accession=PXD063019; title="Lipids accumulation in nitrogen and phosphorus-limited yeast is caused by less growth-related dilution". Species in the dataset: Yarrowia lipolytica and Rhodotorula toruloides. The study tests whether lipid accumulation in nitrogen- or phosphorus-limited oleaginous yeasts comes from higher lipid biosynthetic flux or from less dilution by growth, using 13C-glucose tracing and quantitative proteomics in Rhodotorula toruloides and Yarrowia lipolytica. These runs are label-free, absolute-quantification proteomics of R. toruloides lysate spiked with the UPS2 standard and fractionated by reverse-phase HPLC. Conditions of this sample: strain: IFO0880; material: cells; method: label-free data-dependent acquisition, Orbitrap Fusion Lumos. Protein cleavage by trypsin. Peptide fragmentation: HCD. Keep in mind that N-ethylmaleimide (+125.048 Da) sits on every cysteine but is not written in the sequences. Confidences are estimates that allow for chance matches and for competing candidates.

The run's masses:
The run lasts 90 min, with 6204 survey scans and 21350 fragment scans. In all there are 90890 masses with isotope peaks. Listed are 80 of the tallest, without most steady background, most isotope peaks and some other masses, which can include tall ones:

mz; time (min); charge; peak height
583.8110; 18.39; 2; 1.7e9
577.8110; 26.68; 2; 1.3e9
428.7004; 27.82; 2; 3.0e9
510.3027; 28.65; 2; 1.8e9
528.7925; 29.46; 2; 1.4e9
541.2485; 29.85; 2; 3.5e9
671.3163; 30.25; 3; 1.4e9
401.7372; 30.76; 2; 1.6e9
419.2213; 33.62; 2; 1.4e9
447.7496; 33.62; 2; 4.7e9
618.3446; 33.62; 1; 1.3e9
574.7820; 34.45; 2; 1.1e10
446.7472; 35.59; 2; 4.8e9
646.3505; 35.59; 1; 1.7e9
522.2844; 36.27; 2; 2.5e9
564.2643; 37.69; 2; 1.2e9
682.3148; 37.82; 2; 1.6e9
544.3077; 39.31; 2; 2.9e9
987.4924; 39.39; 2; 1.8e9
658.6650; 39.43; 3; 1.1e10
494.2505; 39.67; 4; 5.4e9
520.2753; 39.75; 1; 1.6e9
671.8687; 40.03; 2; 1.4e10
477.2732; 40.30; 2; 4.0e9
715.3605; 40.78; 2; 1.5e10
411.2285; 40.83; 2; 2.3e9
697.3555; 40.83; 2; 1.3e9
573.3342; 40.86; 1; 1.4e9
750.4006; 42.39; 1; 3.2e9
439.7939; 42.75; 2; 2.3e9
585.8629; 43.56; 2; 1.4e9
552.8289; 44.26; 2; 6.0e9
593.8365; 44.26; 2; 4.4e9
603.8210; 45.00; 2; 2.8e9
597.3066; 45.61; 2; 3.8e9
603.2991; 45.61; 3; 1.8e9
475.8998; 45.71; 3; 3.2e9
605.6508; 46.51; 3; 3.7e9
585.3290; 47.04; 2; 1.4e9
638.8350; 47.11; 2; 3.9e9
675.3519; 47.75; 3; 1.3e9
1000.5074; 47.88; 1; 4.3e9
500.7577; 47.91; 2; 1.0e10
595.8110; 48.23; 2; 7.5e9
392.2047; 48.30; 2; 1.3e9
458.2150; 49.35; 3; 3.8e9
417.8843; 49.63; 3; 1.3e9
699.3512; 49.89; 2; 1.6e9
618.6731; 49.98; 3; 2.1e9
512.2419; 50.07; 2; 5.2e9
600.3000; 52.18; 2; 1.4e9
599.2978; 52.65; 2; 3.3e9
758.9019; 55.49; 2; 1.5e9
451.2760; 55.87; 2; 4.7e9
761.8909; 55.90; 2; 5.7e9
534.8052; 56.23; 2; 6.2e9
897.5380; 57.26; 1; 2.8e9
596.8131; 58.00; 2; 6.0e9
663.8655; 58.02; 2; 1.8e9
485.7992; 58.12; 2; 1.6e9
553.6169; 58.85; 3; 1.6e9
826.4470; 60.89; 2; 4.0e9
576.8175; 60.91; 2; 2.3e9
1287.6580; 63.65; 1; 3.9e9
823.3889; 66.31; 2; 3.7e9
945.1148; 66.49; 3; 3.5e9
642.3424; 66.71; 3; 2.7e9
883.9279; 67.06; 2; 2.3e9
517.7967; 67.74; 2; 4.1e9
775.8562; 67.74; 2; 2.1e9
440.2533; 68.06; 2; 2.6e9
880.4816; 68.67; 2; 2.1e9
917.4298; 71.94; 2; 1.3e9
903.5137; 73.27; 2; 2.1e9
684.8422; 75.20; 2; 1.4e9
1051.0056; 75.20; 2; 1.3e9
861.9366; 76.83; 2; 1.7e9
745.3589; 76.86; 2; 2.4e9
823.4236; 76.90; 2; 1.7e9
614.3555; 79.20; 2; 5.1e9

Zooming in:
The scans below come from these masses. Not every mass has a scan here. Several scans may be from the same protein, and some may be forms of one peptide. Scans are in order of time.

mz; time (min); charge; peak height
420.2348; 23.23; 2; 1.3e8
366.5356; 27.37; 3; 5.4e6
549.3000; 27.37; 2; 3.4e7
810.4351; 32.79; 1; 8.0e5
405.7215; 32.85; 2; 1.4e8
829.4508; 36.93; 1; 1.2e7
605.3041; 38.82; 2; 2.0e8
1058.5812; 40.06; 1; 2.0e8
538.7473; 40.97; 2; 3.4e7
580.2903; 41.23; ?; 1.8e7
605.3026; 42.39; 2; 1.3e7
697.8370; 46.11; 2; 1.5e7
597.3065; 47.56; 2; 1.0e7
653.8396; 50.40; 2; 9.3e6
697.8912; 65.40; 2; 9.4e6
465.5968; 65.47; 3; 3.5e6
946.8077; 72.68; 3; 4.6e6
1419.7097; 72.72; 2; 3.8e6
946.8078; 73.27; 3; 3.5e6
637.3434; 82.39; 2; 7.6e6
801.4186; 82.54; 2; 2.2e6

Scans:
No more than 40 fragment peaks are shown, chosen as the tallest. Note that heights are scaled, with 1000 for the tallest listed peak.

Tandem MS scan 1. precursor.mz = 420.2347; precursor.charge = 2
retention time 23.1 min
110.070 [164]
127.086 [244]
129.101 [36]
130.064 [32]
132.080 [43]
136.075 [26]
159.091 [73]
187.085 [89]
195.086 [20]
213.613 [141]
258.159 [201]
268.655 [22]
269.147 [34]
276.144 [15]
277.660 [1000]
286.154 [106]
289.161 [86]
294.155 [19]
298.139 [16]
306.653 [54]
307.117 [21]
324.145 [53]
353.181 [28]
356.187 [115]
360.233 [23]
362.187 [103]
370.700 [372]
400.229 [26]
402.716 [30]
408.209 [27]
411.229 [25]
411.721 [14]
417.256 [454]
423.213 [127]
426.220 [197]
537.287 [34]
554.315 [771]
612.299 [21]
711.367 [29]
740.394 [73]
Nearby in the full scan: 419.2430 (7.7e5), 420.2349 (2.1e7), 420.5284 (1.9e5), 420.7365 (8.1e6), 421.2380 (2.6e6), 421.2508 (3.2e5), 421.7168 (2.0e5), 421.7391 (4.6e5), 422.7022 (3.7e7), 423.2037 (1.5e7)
Proposed peptides:
* VWHGGRK | 0.95
Protein: BY PROTMAP: gi|647397136|emb|CDR39931.1| RHTO0S04e12200g1_1 [Rhodosporidium toruloides] (FGENESH: predicted gene_8.481, A0A0K3CJT5)
Peak labels:
H immonium 110.07
y1-H2O 129.10
W immonium 159.09
internal-HG 195.09
a2 258.16
y5-NH3++ 269.15
y5++ 277.66
b2 286.15
internal-WH 324.15
y3 360.23
y6-NH3++ 362.19
y6++ 370.70
y4-NH3 400.23
internal-HGGR 408.21
p-H2O++ 411.23
p-NH3++ 411.72
y4 417.26
b3 423.21
y5-NH3 537.29
y5 554.32
y6 740.39

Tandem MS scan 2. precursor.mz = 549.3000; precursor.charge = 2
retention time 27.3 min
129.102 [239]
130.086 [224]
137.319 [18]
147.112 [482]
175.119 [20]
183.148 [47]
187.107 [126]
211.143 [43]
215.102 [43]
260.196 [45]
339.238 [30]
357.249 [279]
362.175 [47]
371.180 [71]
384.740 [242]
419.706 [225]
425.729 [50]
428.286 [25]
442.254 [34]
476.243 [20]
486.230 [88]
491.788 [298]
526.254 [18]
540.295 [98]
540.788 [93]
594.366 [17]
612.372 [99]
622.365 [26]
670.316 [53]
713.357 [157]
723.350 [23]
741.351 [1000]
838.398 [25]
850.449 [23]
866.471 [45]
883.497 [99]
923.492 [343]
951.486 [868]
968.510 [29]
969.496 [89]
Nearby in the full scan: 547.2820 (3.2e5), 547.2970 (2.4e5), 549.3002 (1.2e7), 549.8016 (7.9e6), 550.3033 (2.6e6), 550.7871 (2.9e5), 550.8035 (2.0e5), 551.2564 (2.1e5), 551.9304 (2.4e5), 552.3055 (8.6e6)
Proposed peptides:
* DVDRPSAPLK | 0.99
Protein: histone acetyltransferase (AAT19DRAFT_11170, A0A2S9ZXG8)
Peak labels:
y1-H2O 129.10
y1-NH3 130.09
y1 147.11
internal-PL-CO 183.15
a2 187.11
internal-PL 211.14
b2 215.10
y2 260.20
y3-H2O 339.24
y3 357.25
b7-H2O++ 362.18
b7++ 371.18
y7++ 384.74
b8++ 419.71
y4 428.29
y8++ 442.25
b9++ 476.24
b4 486.23
y9++ 491.79
p-H2O++ 540.30
p-NH3++ 540.79
y6-H2O 594.37
y6 612.37
b6 670.32
a7 713.36
b7 741.35
b8 838.40
y8-NH3 866.47
y8 883.50
a9 923.49
b9 951.49

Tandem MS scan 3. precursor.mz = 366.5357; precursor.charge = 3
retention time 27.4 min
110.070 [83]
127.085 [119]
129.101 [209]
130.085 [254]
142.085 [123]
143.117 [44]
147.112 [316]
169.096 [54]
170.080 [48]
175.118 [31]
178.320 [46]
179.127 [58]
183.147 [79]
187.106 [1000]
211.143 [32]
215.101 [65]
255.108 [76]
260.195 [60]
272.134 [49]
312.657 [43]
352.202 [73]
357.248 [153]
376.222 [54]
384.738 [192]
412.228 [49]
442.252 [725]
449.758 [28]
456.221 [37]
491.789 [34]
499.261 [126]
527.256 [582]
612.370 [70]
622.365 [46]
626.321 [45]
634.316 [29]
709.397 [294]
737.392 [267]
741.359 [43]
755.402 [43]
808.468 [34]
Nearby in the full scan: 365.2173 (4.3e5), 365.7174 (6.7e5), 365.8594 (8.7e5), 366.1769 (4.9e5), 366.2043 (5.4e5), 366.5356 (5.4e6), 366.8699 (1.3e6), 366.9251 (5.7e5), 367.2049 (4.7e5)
The same neutral mass as scan 2, in a different charge state and at about the same time. Recurring here: that scan's b2, y1, y2, y3, y6, y7++, y8++ and y9++.
Proposed peptides:
* DVDRPSAPLK | 0.99
Protein: histone acetyltransferase (AAT19DRAFT_11170, A0A2S9ZXG8)
Peak labels:
y1-H2O 129.10
y1-NH3 130.09
y1 147.11
internal-AP 169.10
y3++ 179.13
internal-PL-CO 183.15
a2 187.11
internal-PL 211.14
b2 215.10
y2 260.20
internal-DR 272.13
y3 357.25
y7-NH3++ 376.22
y7++ 384.74
internal-RPSA 412.23
y8++ 442.25
internal-DRPS 456.22
y9++ 491.79
y6 612.37

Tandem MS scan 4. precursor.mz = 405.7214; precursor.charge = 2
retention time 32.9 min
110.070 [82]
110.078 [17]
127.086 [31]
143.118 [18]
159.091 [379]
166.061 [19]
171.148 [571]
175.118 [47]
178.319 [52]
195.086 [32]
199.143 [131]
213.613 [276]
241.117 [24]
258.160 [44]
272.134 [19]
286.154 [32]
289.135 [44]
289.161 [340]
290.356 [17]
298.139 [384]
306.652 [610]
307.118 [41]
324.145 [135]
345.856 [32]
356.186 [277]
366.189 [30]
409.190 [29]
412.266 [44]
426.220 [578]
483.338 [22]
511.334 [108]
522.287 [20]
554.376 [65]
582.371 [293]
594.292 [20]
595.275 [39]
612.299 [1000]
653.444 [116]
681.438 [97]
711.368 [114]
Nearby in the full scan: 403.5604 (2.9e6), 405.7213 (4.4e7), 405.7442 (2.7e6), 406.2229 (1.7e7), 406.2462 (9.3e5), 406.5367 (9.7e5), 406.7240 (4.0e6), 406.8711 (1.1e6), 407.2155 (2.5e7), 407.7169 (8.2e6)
Proposed peptides:
* VVWHGGR | 0.98
Protein: BY PROTMAP: gi|647397136|emb|CDR39931.1| RHTO0S04e12200g1_1 [Rhodosporidium toruloides] (FGENESH: predicted gene_8.481, A0A0K3CJT5)
Peak labels:
H immonium 110.07
W immonium 159.09
a2 171.15
y1 175.12
internal-HG 195.09
b2 199.14
y4++ 213.61
internal-VW-CO 258.16
y3-NH3 272.13
internal-VW 286.15
y3 289.16
y5-NH3++ 298.14
y5++ 306.65
internal-WH 324.15
y6++ 356.19
y4-NH3 409.19
y4 426.22
b4 522.29
y5-NH3 595.28
y5 612.30
y6 711.37

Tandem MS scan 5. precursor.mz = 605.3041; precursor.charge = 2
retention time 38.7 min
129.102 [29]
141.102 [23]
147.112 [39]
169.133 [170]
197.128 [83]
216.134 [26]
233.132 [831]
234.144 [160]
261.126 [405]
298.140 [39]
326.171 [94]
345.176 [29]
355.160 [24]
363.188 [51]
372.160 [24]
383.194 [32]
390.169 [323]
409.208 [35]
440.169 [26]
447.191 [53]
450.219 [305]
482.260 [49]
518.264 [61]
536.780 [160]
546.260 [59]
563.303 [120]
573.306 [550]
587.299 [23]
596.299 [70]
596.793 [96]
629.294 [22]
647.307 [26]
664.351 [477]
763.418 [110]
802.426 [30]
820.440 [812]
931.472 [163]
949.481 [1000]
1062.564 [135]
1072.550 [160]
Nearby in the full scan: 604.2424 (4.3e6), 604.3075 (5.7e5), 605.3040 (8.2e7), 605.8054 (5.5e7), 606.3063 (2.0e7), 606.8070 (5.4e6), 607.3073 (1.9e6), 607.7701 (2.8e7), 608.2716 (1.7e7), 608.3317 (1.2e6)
Proposed peptides:
* M[Oxidation]LEGVTISESK | 0.99
Protein: BY PROTMAP: gi|647397136|emb|CDR39931.1| RHTO0S04e12200g1_1 [Rhodosporidium toruloides] (FGENESH: predicted gene_8.481, A0A0K3CJT5)
Peak labels:
y1-H2O 129.10
y1 147.11
b2-CH4SO 197.13
y2-H2O 216.13
a2 233.13
y2 234.14
b2 261.13
b3-CH4SO 326.17
y3-H2O 345.18
y3 363.19
b3-H2O 372.16
b4-CH4SO 383.19
b3 390.17
b4 447.19
y4 450.22
b5-CH4SO 482.26
a5 518.26
b5 546.26
y5 563.30
p-CH4SO++ 573.31
p-H2O++ 596.30
p-NH3++ 596.79
b6-H2O 629.29
b6 647.31
y6 664.35
y7 763.42
y8-H2O 802.43
y8 820.44
y9-H2O 931.47
y9 949.48
y10 1062.56

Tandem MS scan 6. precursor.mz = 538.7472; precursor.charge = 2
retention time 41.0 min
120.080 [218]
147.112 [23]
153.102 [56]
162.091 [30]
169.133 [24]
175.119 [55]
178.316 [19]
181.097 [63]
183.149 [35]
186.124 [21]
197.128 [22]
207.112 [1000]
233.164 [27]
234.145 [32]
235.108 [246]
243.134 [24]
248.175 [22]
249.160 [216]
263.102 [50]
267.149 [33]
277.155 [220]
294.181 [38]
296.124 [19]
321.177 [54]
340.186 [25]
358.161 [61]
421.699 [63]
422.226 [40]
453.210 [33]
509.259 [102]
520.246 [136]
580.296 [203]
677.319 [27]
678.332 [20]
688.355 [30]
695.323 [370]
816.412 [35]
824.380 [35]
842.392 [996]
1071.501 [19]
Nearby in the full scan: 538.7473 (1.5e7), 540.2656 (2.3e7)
Proposed peptides:
* SFFDASTSSK | 0.99
Protein: Proteophosphoglycan ppg4 (FGENESH: predicted gene_17.181, A0A0K3CRV9)
Peak labels:
F immonium 120.08
y1 147.11
a2 207.11
y2 234.15
b2 235.11
internal-FD 263.10
y3 321.18
y8++ 421.70
y4 422.23
y5 509.26
y6 580.30
y7-H2O 677.32
y7 695.32
y8-H2O 824.38
y8 842.39

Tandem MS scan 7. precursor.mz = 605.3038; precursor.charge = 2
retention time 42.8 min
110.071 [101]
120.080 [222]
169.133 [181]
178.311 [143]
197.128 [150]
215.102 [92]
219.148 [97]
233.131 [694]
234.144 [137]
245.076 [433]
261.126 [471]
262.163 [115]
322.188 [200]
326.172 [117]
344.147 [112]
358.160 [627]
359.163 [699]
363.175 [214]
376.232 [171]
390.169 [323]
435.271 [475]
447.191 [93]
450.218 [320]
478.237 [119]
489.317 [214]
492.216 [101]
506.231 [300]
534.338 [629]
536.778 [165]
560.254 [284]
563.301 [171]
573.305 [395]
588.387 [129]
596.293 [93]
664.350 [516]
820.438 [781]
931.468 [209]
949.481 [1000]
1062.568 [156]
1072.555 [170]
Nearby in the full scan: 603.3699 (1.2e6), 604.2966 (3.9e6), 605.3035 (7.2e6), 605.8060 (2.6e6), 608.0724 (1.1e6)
The same precursor as scan 5, but 4 min later. Recurring here: that scan's b4, y2, y4, y5, y6, y8, y9 and y10.
Proposed peptides:
* M[Oxidation]LEGVTISESK | 0.99
Protein: BY PROTMAP: gi|647397136|emb|CDR39931.1| RHTO0S04e12200g1_1 [Rhodosporidium toruloides] (FGENESH: predicted gene_8.481, A0A0K3CJT5)
Peak labels:
b2-CH4SO 197.13
a2 233.13
y2 234.14
b2 261.13
b3-CH4SO 326.17
b3 390.17
b4 447.19
y4 450.22
y5 563.30
p-CH4SO++ 573.31
p-H2O++ 596.29
y6 664.35
y8 820.44
y9-H2O 931.47
y9 949.48
y10 1062.57

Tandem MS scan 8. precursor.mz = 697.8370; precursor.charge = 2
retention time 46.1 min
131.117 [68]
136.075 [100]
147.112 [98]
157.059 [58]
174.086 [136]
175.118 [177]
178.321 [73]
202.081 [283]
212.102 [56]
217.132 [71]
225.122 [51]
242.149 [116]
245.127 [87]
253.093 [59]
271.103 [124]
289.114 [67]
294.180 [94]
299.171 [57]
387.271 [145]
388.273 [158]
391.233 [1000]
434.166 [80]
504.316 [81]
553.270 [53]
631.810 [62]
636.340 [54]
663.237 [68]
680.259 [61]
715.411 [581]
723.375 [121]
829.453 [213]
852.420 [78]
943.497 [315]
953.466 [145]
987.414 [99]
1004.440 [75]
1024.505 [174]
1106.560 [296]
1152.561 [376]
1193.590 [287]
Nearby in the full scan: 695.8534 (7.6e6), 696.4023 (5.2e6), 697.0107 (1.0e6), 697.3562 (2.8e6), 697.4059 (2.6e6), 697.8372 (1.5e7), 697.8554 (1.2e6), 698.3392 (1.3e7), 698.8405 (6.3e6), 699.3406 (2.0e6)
Proposed peptides:
* NSSYNNPNIPFK | 0.99
Protein: Thioredoxin-like [2Fe-2S] ferredoxin-domain containing protein (AAT19DRAFT_13214, A0A2T0ADW8)
Peak labels:
Y immonium 136.08
y1 147.11
a2 174.09
b2 202.08
internal-NP 212.10
internal-PF-CO 217.13
internal-PF 245.13
b3-H2O 271.10
b3 289.11
y2 294.18
y3 391.23
b4-H2O 434.17
y4 504.32
y11-H2O++ 631.81
b6-NH3 663.24
b6 680.26
y6 715.41
y7 829.45
y8 943.50
b9-NH3 987.41
b9 1004.44
y9 1106.56
y10 1193.59

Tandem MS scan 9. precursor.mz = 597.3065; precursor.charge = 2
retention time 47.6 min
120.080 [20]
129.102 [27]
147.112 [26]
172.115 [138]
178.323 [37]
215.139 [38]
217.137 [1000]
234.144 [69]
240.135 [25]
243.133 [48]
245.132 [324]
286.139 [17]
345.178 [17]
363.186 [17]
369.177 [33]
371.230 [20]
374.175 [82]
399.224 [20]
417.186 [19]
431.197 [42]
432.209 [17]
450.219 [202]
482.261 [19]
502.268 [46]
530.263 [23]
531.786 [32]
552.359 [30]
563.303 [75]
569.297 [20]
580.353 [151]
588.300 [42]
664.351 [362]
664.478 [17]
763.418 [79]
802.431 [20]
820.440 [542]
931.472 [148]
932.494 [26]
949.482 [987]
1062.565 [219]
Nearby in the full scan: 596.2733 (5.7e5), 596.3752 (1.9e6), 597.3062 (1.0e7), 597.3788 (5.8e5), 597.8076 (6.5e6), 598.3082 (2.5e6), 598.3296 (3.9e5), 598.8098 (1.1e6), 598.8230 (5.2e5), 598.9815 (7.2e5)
Against scan 7, this peptide measures about 15.99 Da lighter. The peaks in common include scan 7's y2, y4, y5, y6, y8, y9 and y10. Moved by the same mass: that scan's b2 to 245.13, b3 to 374.18, b4 to 431.20.
Proposed peptides:
* MLEGVTISESK | 0.99
Protein: BY PROTMAP: gi|647397136|emb|CDR39931.1| RHTO0S04e12200g1_1 [Rhodosporidium toruloides] (FGENESH: predicted gene_8.481, A0A0K3CJT5)
Peak labels:
y1-H2O 129.10
y1 147.11
internal-TI 215.14
a2 217.14
y2 234.14
internal-LE 243.13
b2 245.13
internal-EGV 286.14
y3-H2O 345.18
y3 363.19
internal-GVTI 371.23
b3 374.18
internal-LEGV 399.22
b4 431.20
y4-H2O 432.21
y4 450.22
a5 502.27
b5 530.26
y10++ 531.79
y5 563.30
p-H2O++ 588.30
y6 664.35
y7 763.42
y8-H2O 802.43
y8 820.44
y9-H2O 931.47
y9 949.48
y10 1062.57

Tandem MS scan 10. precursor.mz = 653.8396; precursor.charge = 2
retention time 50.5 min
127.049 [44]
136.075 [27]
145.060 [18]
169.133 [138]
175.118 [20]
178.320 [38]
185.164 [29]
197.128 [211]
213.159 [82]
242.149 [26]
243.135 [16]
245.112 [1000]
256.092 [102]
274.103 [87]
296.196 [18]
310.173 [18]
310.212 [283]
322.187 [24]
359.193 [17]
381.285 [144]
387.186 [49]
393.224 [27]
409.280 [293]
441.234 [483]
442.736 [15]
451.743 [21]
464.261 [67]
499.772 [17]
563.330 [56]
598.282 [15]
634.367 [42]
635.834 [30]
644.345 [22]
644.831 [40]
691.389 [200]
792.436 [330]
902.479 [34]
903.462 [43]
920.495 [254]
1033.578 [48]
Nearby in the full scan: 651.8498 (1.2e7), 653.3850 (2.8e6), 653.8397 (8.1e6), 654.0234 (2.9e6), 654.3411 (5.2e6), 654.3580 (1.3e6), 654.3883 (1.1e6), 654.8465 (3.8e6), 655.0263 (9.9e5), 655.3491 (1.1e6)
Proposed peptides:
* GSELQTGAVAAFR | 0.99
Protein: FAD/NAD(P)-binding domain-containing protein (AAT19DRAFT_10420, A0A2T0A0N6)
Peak labels:
b2-H2O 127.05
b2 145.06
y1 175.12
internal-AVA 242.15
b3-H2O 256.09
b3 274.10
y2 322.19
a4 359.19
b4 387.19
y3 393.22
y9-H2O++ 451.74
y4 464.26
y5 563.33
b6-H2O 598.28
y6 634.37
p-H2O++ 644.83
y7 691.39
y8 792.44
y9-H2O 902.48
y9-NH3 903.46
y9 920.50
y10 1033.58

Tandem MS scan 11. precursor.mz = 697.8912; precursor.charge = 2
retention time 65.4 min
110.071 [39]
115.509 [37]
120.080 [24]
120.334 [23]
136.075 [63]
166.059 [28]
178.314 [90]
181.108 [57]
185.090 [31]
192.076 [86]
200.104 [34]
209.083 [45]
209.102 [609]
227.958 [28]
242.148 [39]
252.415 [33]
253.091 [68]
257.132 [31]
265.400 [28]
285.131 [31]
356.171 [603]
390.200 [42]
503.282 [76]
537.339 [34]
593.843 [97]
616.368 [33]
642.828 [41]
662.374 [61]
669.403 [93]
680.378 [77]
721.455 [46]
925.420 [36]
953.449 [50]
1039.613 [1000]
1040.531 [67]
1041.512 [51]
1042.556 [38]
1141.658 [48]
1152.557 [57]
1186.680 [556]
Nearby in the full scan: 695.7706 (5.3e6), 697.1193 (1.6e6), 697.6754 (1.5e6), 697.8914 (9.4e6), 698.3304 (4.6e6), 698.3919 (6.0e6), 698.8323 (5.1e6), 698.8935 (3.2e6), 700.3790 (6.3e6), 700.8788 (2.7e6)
Proposed peptides:
* AHFPINVIIAGDK | 0.99
Protein: BY PROTMAP: gi|647397136|emb|CDR39931.1| RHTO0S04e12200g1_1 [Rhodosporidium toruloides] (FGENESH: predicted gene_8.481, A0A0K3CJT5)
Peak labels:
H immonium 110.07
F immonium 120.08
a2 181.11
b2 209.10
internal-IAG 242.15
b3 356.17
y4 390.20
y5 503.28
internal-PINVI 537.34
y11++ 593.84
y6 616.37
y12++ 662.37
y10 1039.61
y11 1186.68

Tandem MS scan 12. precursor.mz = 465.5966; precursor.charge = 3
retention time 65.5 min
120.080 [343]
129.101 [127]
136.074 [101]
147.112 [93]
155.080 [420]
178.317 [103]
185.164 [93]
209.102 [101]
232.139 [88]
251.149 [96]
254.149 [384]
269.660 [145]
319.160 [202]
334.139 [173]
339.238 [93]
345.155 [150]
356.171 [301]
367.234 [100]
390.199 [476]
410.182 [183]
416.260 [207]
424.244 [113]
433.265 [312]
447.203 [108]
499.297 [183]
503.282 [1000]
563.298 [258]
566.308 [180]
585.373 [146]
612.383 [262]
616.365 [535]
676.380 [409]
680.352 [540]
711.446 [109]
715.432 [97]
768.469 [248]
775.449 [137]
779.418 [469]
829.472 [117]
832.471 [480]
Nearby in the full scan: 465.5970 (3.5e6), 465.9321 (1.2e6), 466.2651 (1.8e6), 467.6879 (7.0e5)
The same neutral mass as scan 11, in a different charge state and at about the same time. Recurring here: that scan's b2, b3, y4, y5 and y6.
Proposed peptides:
* AHFPINVIIAGDK | 0.99
Protein: BY PROTMAP: gi|647397136|emb|CDR39931.1| RHTO0S04e12200g1_1 [Rhodosporidium toruloides] (FGENESH: predicted gene_8.481, A0A0K3CJT5)
Peak labels:
F immonium 120.08
y1-H2O 129.10
y1 147.11
b2 209.10
y3 319.16
b3 356.17
y4 390.20
y5 503.28
b5 566.31
y6 616.37
b6 680.35
y7 715.43
b7 779.42
y8 829.47

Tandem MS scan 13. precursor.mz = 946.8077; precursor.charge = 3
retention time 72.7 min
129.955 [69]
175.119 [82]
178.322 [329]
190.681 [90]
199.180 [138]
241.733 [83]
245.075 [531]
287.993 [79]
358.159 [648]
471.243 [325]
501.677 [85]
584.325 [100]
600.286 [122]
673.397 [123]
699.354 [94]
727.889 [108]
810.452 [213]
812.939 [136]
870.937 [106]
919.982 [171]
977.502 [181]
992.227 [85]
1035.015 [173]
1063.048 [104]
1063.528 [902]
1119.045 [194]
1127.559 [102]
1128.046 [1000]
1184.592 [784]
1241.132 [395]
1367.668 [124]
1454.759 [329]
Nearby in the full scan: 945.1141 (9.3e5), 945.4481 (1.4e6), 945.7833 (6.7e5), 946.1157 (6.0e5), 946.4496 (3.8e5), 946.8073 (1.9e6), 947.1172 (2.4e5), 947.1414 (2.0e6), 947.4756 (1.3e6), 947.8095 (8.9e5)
Proposed peptides:
* DEIILEGN[Deamidated]DVDAVSQSAASIHGQTLVR | 0.98
Protein: BY PROTMAP: gi|647397136|emb|CDR39931.1| RHTO0S04e12200g1_1 [Rhodosporidium toruloides] (FGENESH: predicted gene_8.481, A0A0K3CJT5)
Peak labels:
y1 175.12
b2 245.08
b3 358.16
b4 471.24
b5 584.33
y6 673.40
y14++ 727.89
y7 810.45
y16++ 812.94
y18++ 919.98
y19++ 977.50
y20++ 1035.02
y21++ 1063.53
y22-H2O++ 1119.05
y22++ 1128.05
y23++ 1184.59
y24++ 1241.13
y14 1454.76

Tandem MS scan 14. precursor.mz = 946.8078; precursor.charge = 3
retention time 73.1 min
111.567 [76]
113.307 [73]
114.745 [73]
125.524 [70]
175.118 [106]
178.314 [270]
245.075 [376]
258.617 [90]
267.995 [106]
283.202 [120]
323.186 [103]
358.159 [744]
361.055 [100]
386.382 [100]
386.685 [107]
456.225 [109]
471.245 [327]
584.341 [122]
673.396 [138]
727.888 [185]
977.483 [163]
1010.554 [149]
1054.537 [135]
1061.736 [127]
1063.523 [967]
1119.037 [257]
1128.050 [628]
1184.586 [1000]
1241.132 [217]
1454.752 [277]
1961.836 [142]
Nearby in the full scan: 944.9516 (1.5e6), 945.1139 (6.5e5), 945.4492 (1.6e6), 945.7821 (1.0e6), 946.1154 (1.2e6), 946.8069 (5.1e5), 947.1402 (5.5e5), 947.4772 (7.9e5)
The same precursor as scan 13 and at about the same time. The peaks in common include that scan's y1, y6, y14, y14++, y21++, y22++, y23++ and y24++.
Proposed peptides:
* DEIILEGN[Deamidated]DVDAVSQSAASIHGQTLVR | 0.85
Protein: BY PROTMAP: gi|647397136|emb|CDR39931.1| RHTO0S04e12200g1_1 [Rhodosporidium toruloides] (FGENESH: predicted gene_8.481, A0A0K3CJT5)
Peak labels:
y1 175.12
b2 245.08
b3 358.16
b4 471.25
y6 673.40
y14++ 727.89
y9 1010.55
y21-H2O++ 1054.54
y21++ 1063.52
y22-H2O++ 1119.04
y22++ 1128.05
y23++ 1184.59
y24++ 1241.13
y14 1454.75

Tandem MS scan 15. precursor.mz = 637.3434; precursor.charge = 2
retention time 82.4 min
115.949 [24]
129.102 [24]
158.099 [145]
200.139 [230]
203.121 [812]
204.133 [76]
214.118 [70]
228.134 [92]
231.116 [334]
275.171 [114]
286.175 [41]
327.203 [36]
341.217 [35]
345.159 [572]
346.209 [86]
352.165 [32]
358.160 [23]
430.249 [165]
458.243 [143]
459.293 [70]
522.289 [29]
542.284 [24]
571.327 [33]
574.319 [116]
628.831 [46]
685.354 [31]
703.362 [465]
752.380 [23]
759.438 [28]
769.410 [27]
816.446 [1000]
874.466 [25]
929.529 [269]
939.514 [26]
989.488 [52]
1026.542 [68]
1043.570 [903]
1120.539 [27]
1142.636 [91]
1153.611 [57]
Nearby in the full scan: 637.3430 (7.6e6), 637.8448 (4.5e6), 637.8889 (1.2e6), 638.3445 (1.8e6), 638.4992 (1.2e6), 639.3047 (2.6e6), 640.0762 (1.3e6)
Proposed peptides:
* MVNILEDLAAGK | 0.99
Protein: Thioredoxin-like [2Fe-2S] ferredoxin-domain containing protein (AAT19DRAFT_13214, A0A2T0ADW8)
Peak labels:
y1-H2O 129.10
internal-NI-CO 200.14
a2 203.12
y2 204.13
internal-VN 214.12
internal-NI 228.13
b2 231.12
y3 275.17
internal-VNI 327.20
internal-NIL 341.22
b3 345.16
y4 346.21
internal-LED 358.16
a4 430.25
b4 458.24
y5 459.29
y10++ 522.29
b5 571.33
y6 574.32
p-NH3++ 628.83
y7-H2O 685.35
y7 703.36
y8 816.45
y9 929.53
y10-NH3 1026.54
y10 1043.57
y11 1142.64

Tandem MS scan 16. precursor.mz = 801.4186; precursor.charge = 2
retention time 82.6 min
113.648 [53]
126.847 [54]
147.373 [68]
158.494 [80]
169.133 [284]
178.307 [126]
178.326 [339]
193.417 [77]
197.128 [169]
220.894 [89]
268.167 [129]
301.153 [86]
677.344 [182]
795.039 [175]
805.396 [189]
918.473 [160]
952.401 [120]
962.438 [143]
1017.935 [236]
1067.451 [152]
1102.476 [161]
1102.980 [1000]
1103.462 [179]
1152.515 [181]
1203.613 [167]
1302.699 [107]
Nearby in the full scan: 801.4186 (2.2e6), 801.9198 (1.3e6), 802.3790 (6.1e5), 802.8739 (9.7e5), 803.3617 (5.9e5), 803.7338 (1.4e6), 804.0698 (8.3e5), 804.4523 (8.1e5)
Proposed peptides:
* EAVVDAVIQGMGGLSR | 0.90
Protein: FAD/NAD(P)-binding domain-containing protein (AAT19DRAFT_10420, A0A2T0A0N6)
Peak labels:
y7 677.34
y8 805.40
y9 918.47
y12 1203.61
y13 1302.70

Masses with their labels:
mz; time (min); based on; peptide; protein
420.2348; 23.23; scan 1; VWHGGRK; BY PROTMAP: gi|647397136|emb|CDR39931.1| RHTO0S04e12200g1_1 [Rhodosporidium toruloides] (A0A0K3CJT5)
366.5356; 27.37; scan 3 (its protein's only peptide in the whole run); DVDRPSAPLK; histone acetyltransferase (A0A2S9ZXG8) (rests on one peptide)
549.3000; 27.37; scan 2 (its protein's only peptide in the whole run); DVDRPSAPLK; histone acetyltransferase (A0A2S9ZXG8) (rests on one peptide)
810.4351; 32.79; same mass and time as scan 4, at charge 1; VVWHGGR; BY PROTMAP: gi|647397136|emb|CDR39931.1| RHTO0S04e12200g1_1 [Rhodosporidium toruloides] (A0A0K3CJT5)
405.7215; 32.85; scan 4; VVWHGGR; BY PROTMAP: gi|647397136|emb|CDR39931.1| RHTO0S04e12200g1_1 [Rhodosporidium toruloides] (A0A0K3CJT5)
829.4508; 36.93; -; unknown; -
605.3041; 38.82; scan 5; M[Oxidation]LEGVTISESK; BY PROTMAP: gi|647397136|emb|CDR39931.1| RHTO0S04e12200g1_1 [Rhodosporidium toruloides] (A0A0K3CJT5)
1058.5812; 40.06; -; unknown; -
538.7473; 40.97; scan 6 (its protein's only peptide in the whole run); SFFDASTSSK; Proteophosphoglycan ppg4 (A0A0K3CRV9) (rests on one peptide)
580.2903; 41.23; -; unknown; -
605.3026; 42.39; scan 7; M[Oxidation]LEGVTISESK; BY PROTMAP: gi|647397136|emb|CDR39931.1| RHTO0S04e12200g1_1 [Rhodosporidium toruloides] (A0A0K3CJT5)
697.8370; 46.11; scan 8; NSSYNNPNIPFK; Thioredoxin-like [2Fe-2S] ferredoxin-domain containing protein (A0A2T0ADW8)
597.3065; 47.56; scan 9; MLEGVTISESK; BY PROTMAP: gi|647397136|emb|CDR39931.1| RHTO0S04e12200g1_1 [Rhodosporidium toruloides] (A0A0K3CJT5)
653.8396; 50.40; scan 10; GSELQTGAVAAFR; FAD/NAD(P)-binding domain-containing protein (A0A2T0A0N6)
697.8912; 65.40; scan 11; AHFPINVIIAGDK; BY PROTMAP: gi|647397136|emb|CDR39931.1| RHTO0S04e12200g1_1 [Rhodosporidium toruloides] (A0A0K3CJT5)
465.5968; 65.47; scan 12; AHFPINVIIAGDK; BY PROTMAP: gi|647397136|emb|CDR39931.1| RHTO0S04e12200g1_1 [Rhodosporidium toruloides] (A0A0K3CJT5)
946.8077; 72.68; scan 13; DEIILEGN[Deamidated]DVDAVSQSAASIHGQTLVR; BY PROTMAP: gi|647397136|emb|CDR39931.1| RHTO0S04e12200g1_1 [Rhodosporidium toruloides] (A0A0K3CJT5)
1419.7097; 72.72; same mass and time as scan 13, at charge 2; DEIILEGN[Deamidated]DVDAVSQSAASIHGQTLVR; BY PROTMAP: gi|647397136|emb|CDR39931.1| RHTO0S04e12200g1_1 [Rhodosporidium toruloides] (A0A0K3CJT5)
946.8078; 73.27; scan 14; DEIILEGN[Deamidated]DVDAVSQSAASIHGQTLVR; BY PROTMAP: gi|647397136|emb|CDR39931.1| RHTO0S04e12200g1_1 [Rhodosporidium toruloides] (A0A0K3CJT5)
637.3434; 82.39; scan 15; MVNILEDLAAGK; Thioredoxin-like [2Fe-2S] ferredoxin-domain containing protein (A0A2T0ADW8)
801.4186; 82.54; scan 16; EAVVDAVIQGMGGLSR; FAD/NAD(P)-binding domain-containing protein (A0A2T0A0N6)

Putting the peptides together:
- Scans 1, 4, 5, 7, 9, 11, 12, 13 and 14: 5 peptides of BY PROTMAP: gi|647397136|emb|CDR39931.1| RHTO0S04e12200g1_1 [Rhodosporidium toruloides] (FGENESH: predicted gene_8.481, A0A0K3CJT5). These scans cover residues 64-71, 103-115, 134-144 and 148-174 of its 200 residues.
- Scans 8 and 15: 2 peptides of Thioredoxin-like [2Fe-2S] ferredoxin-domain containing protein (AAT19DRAFT_13214, A0A2T0ADW8). These scans cover residues 31-42 and 192-203 of its 241 residues.
- Scans 10 and 16: 2 peptides of FAD/NAD(P)-binding domain-containing protein (AAT19DRAFT_10420, A0A2T0A0N6). These scans cover residues 166-181 and 305-317 of its 601 residues.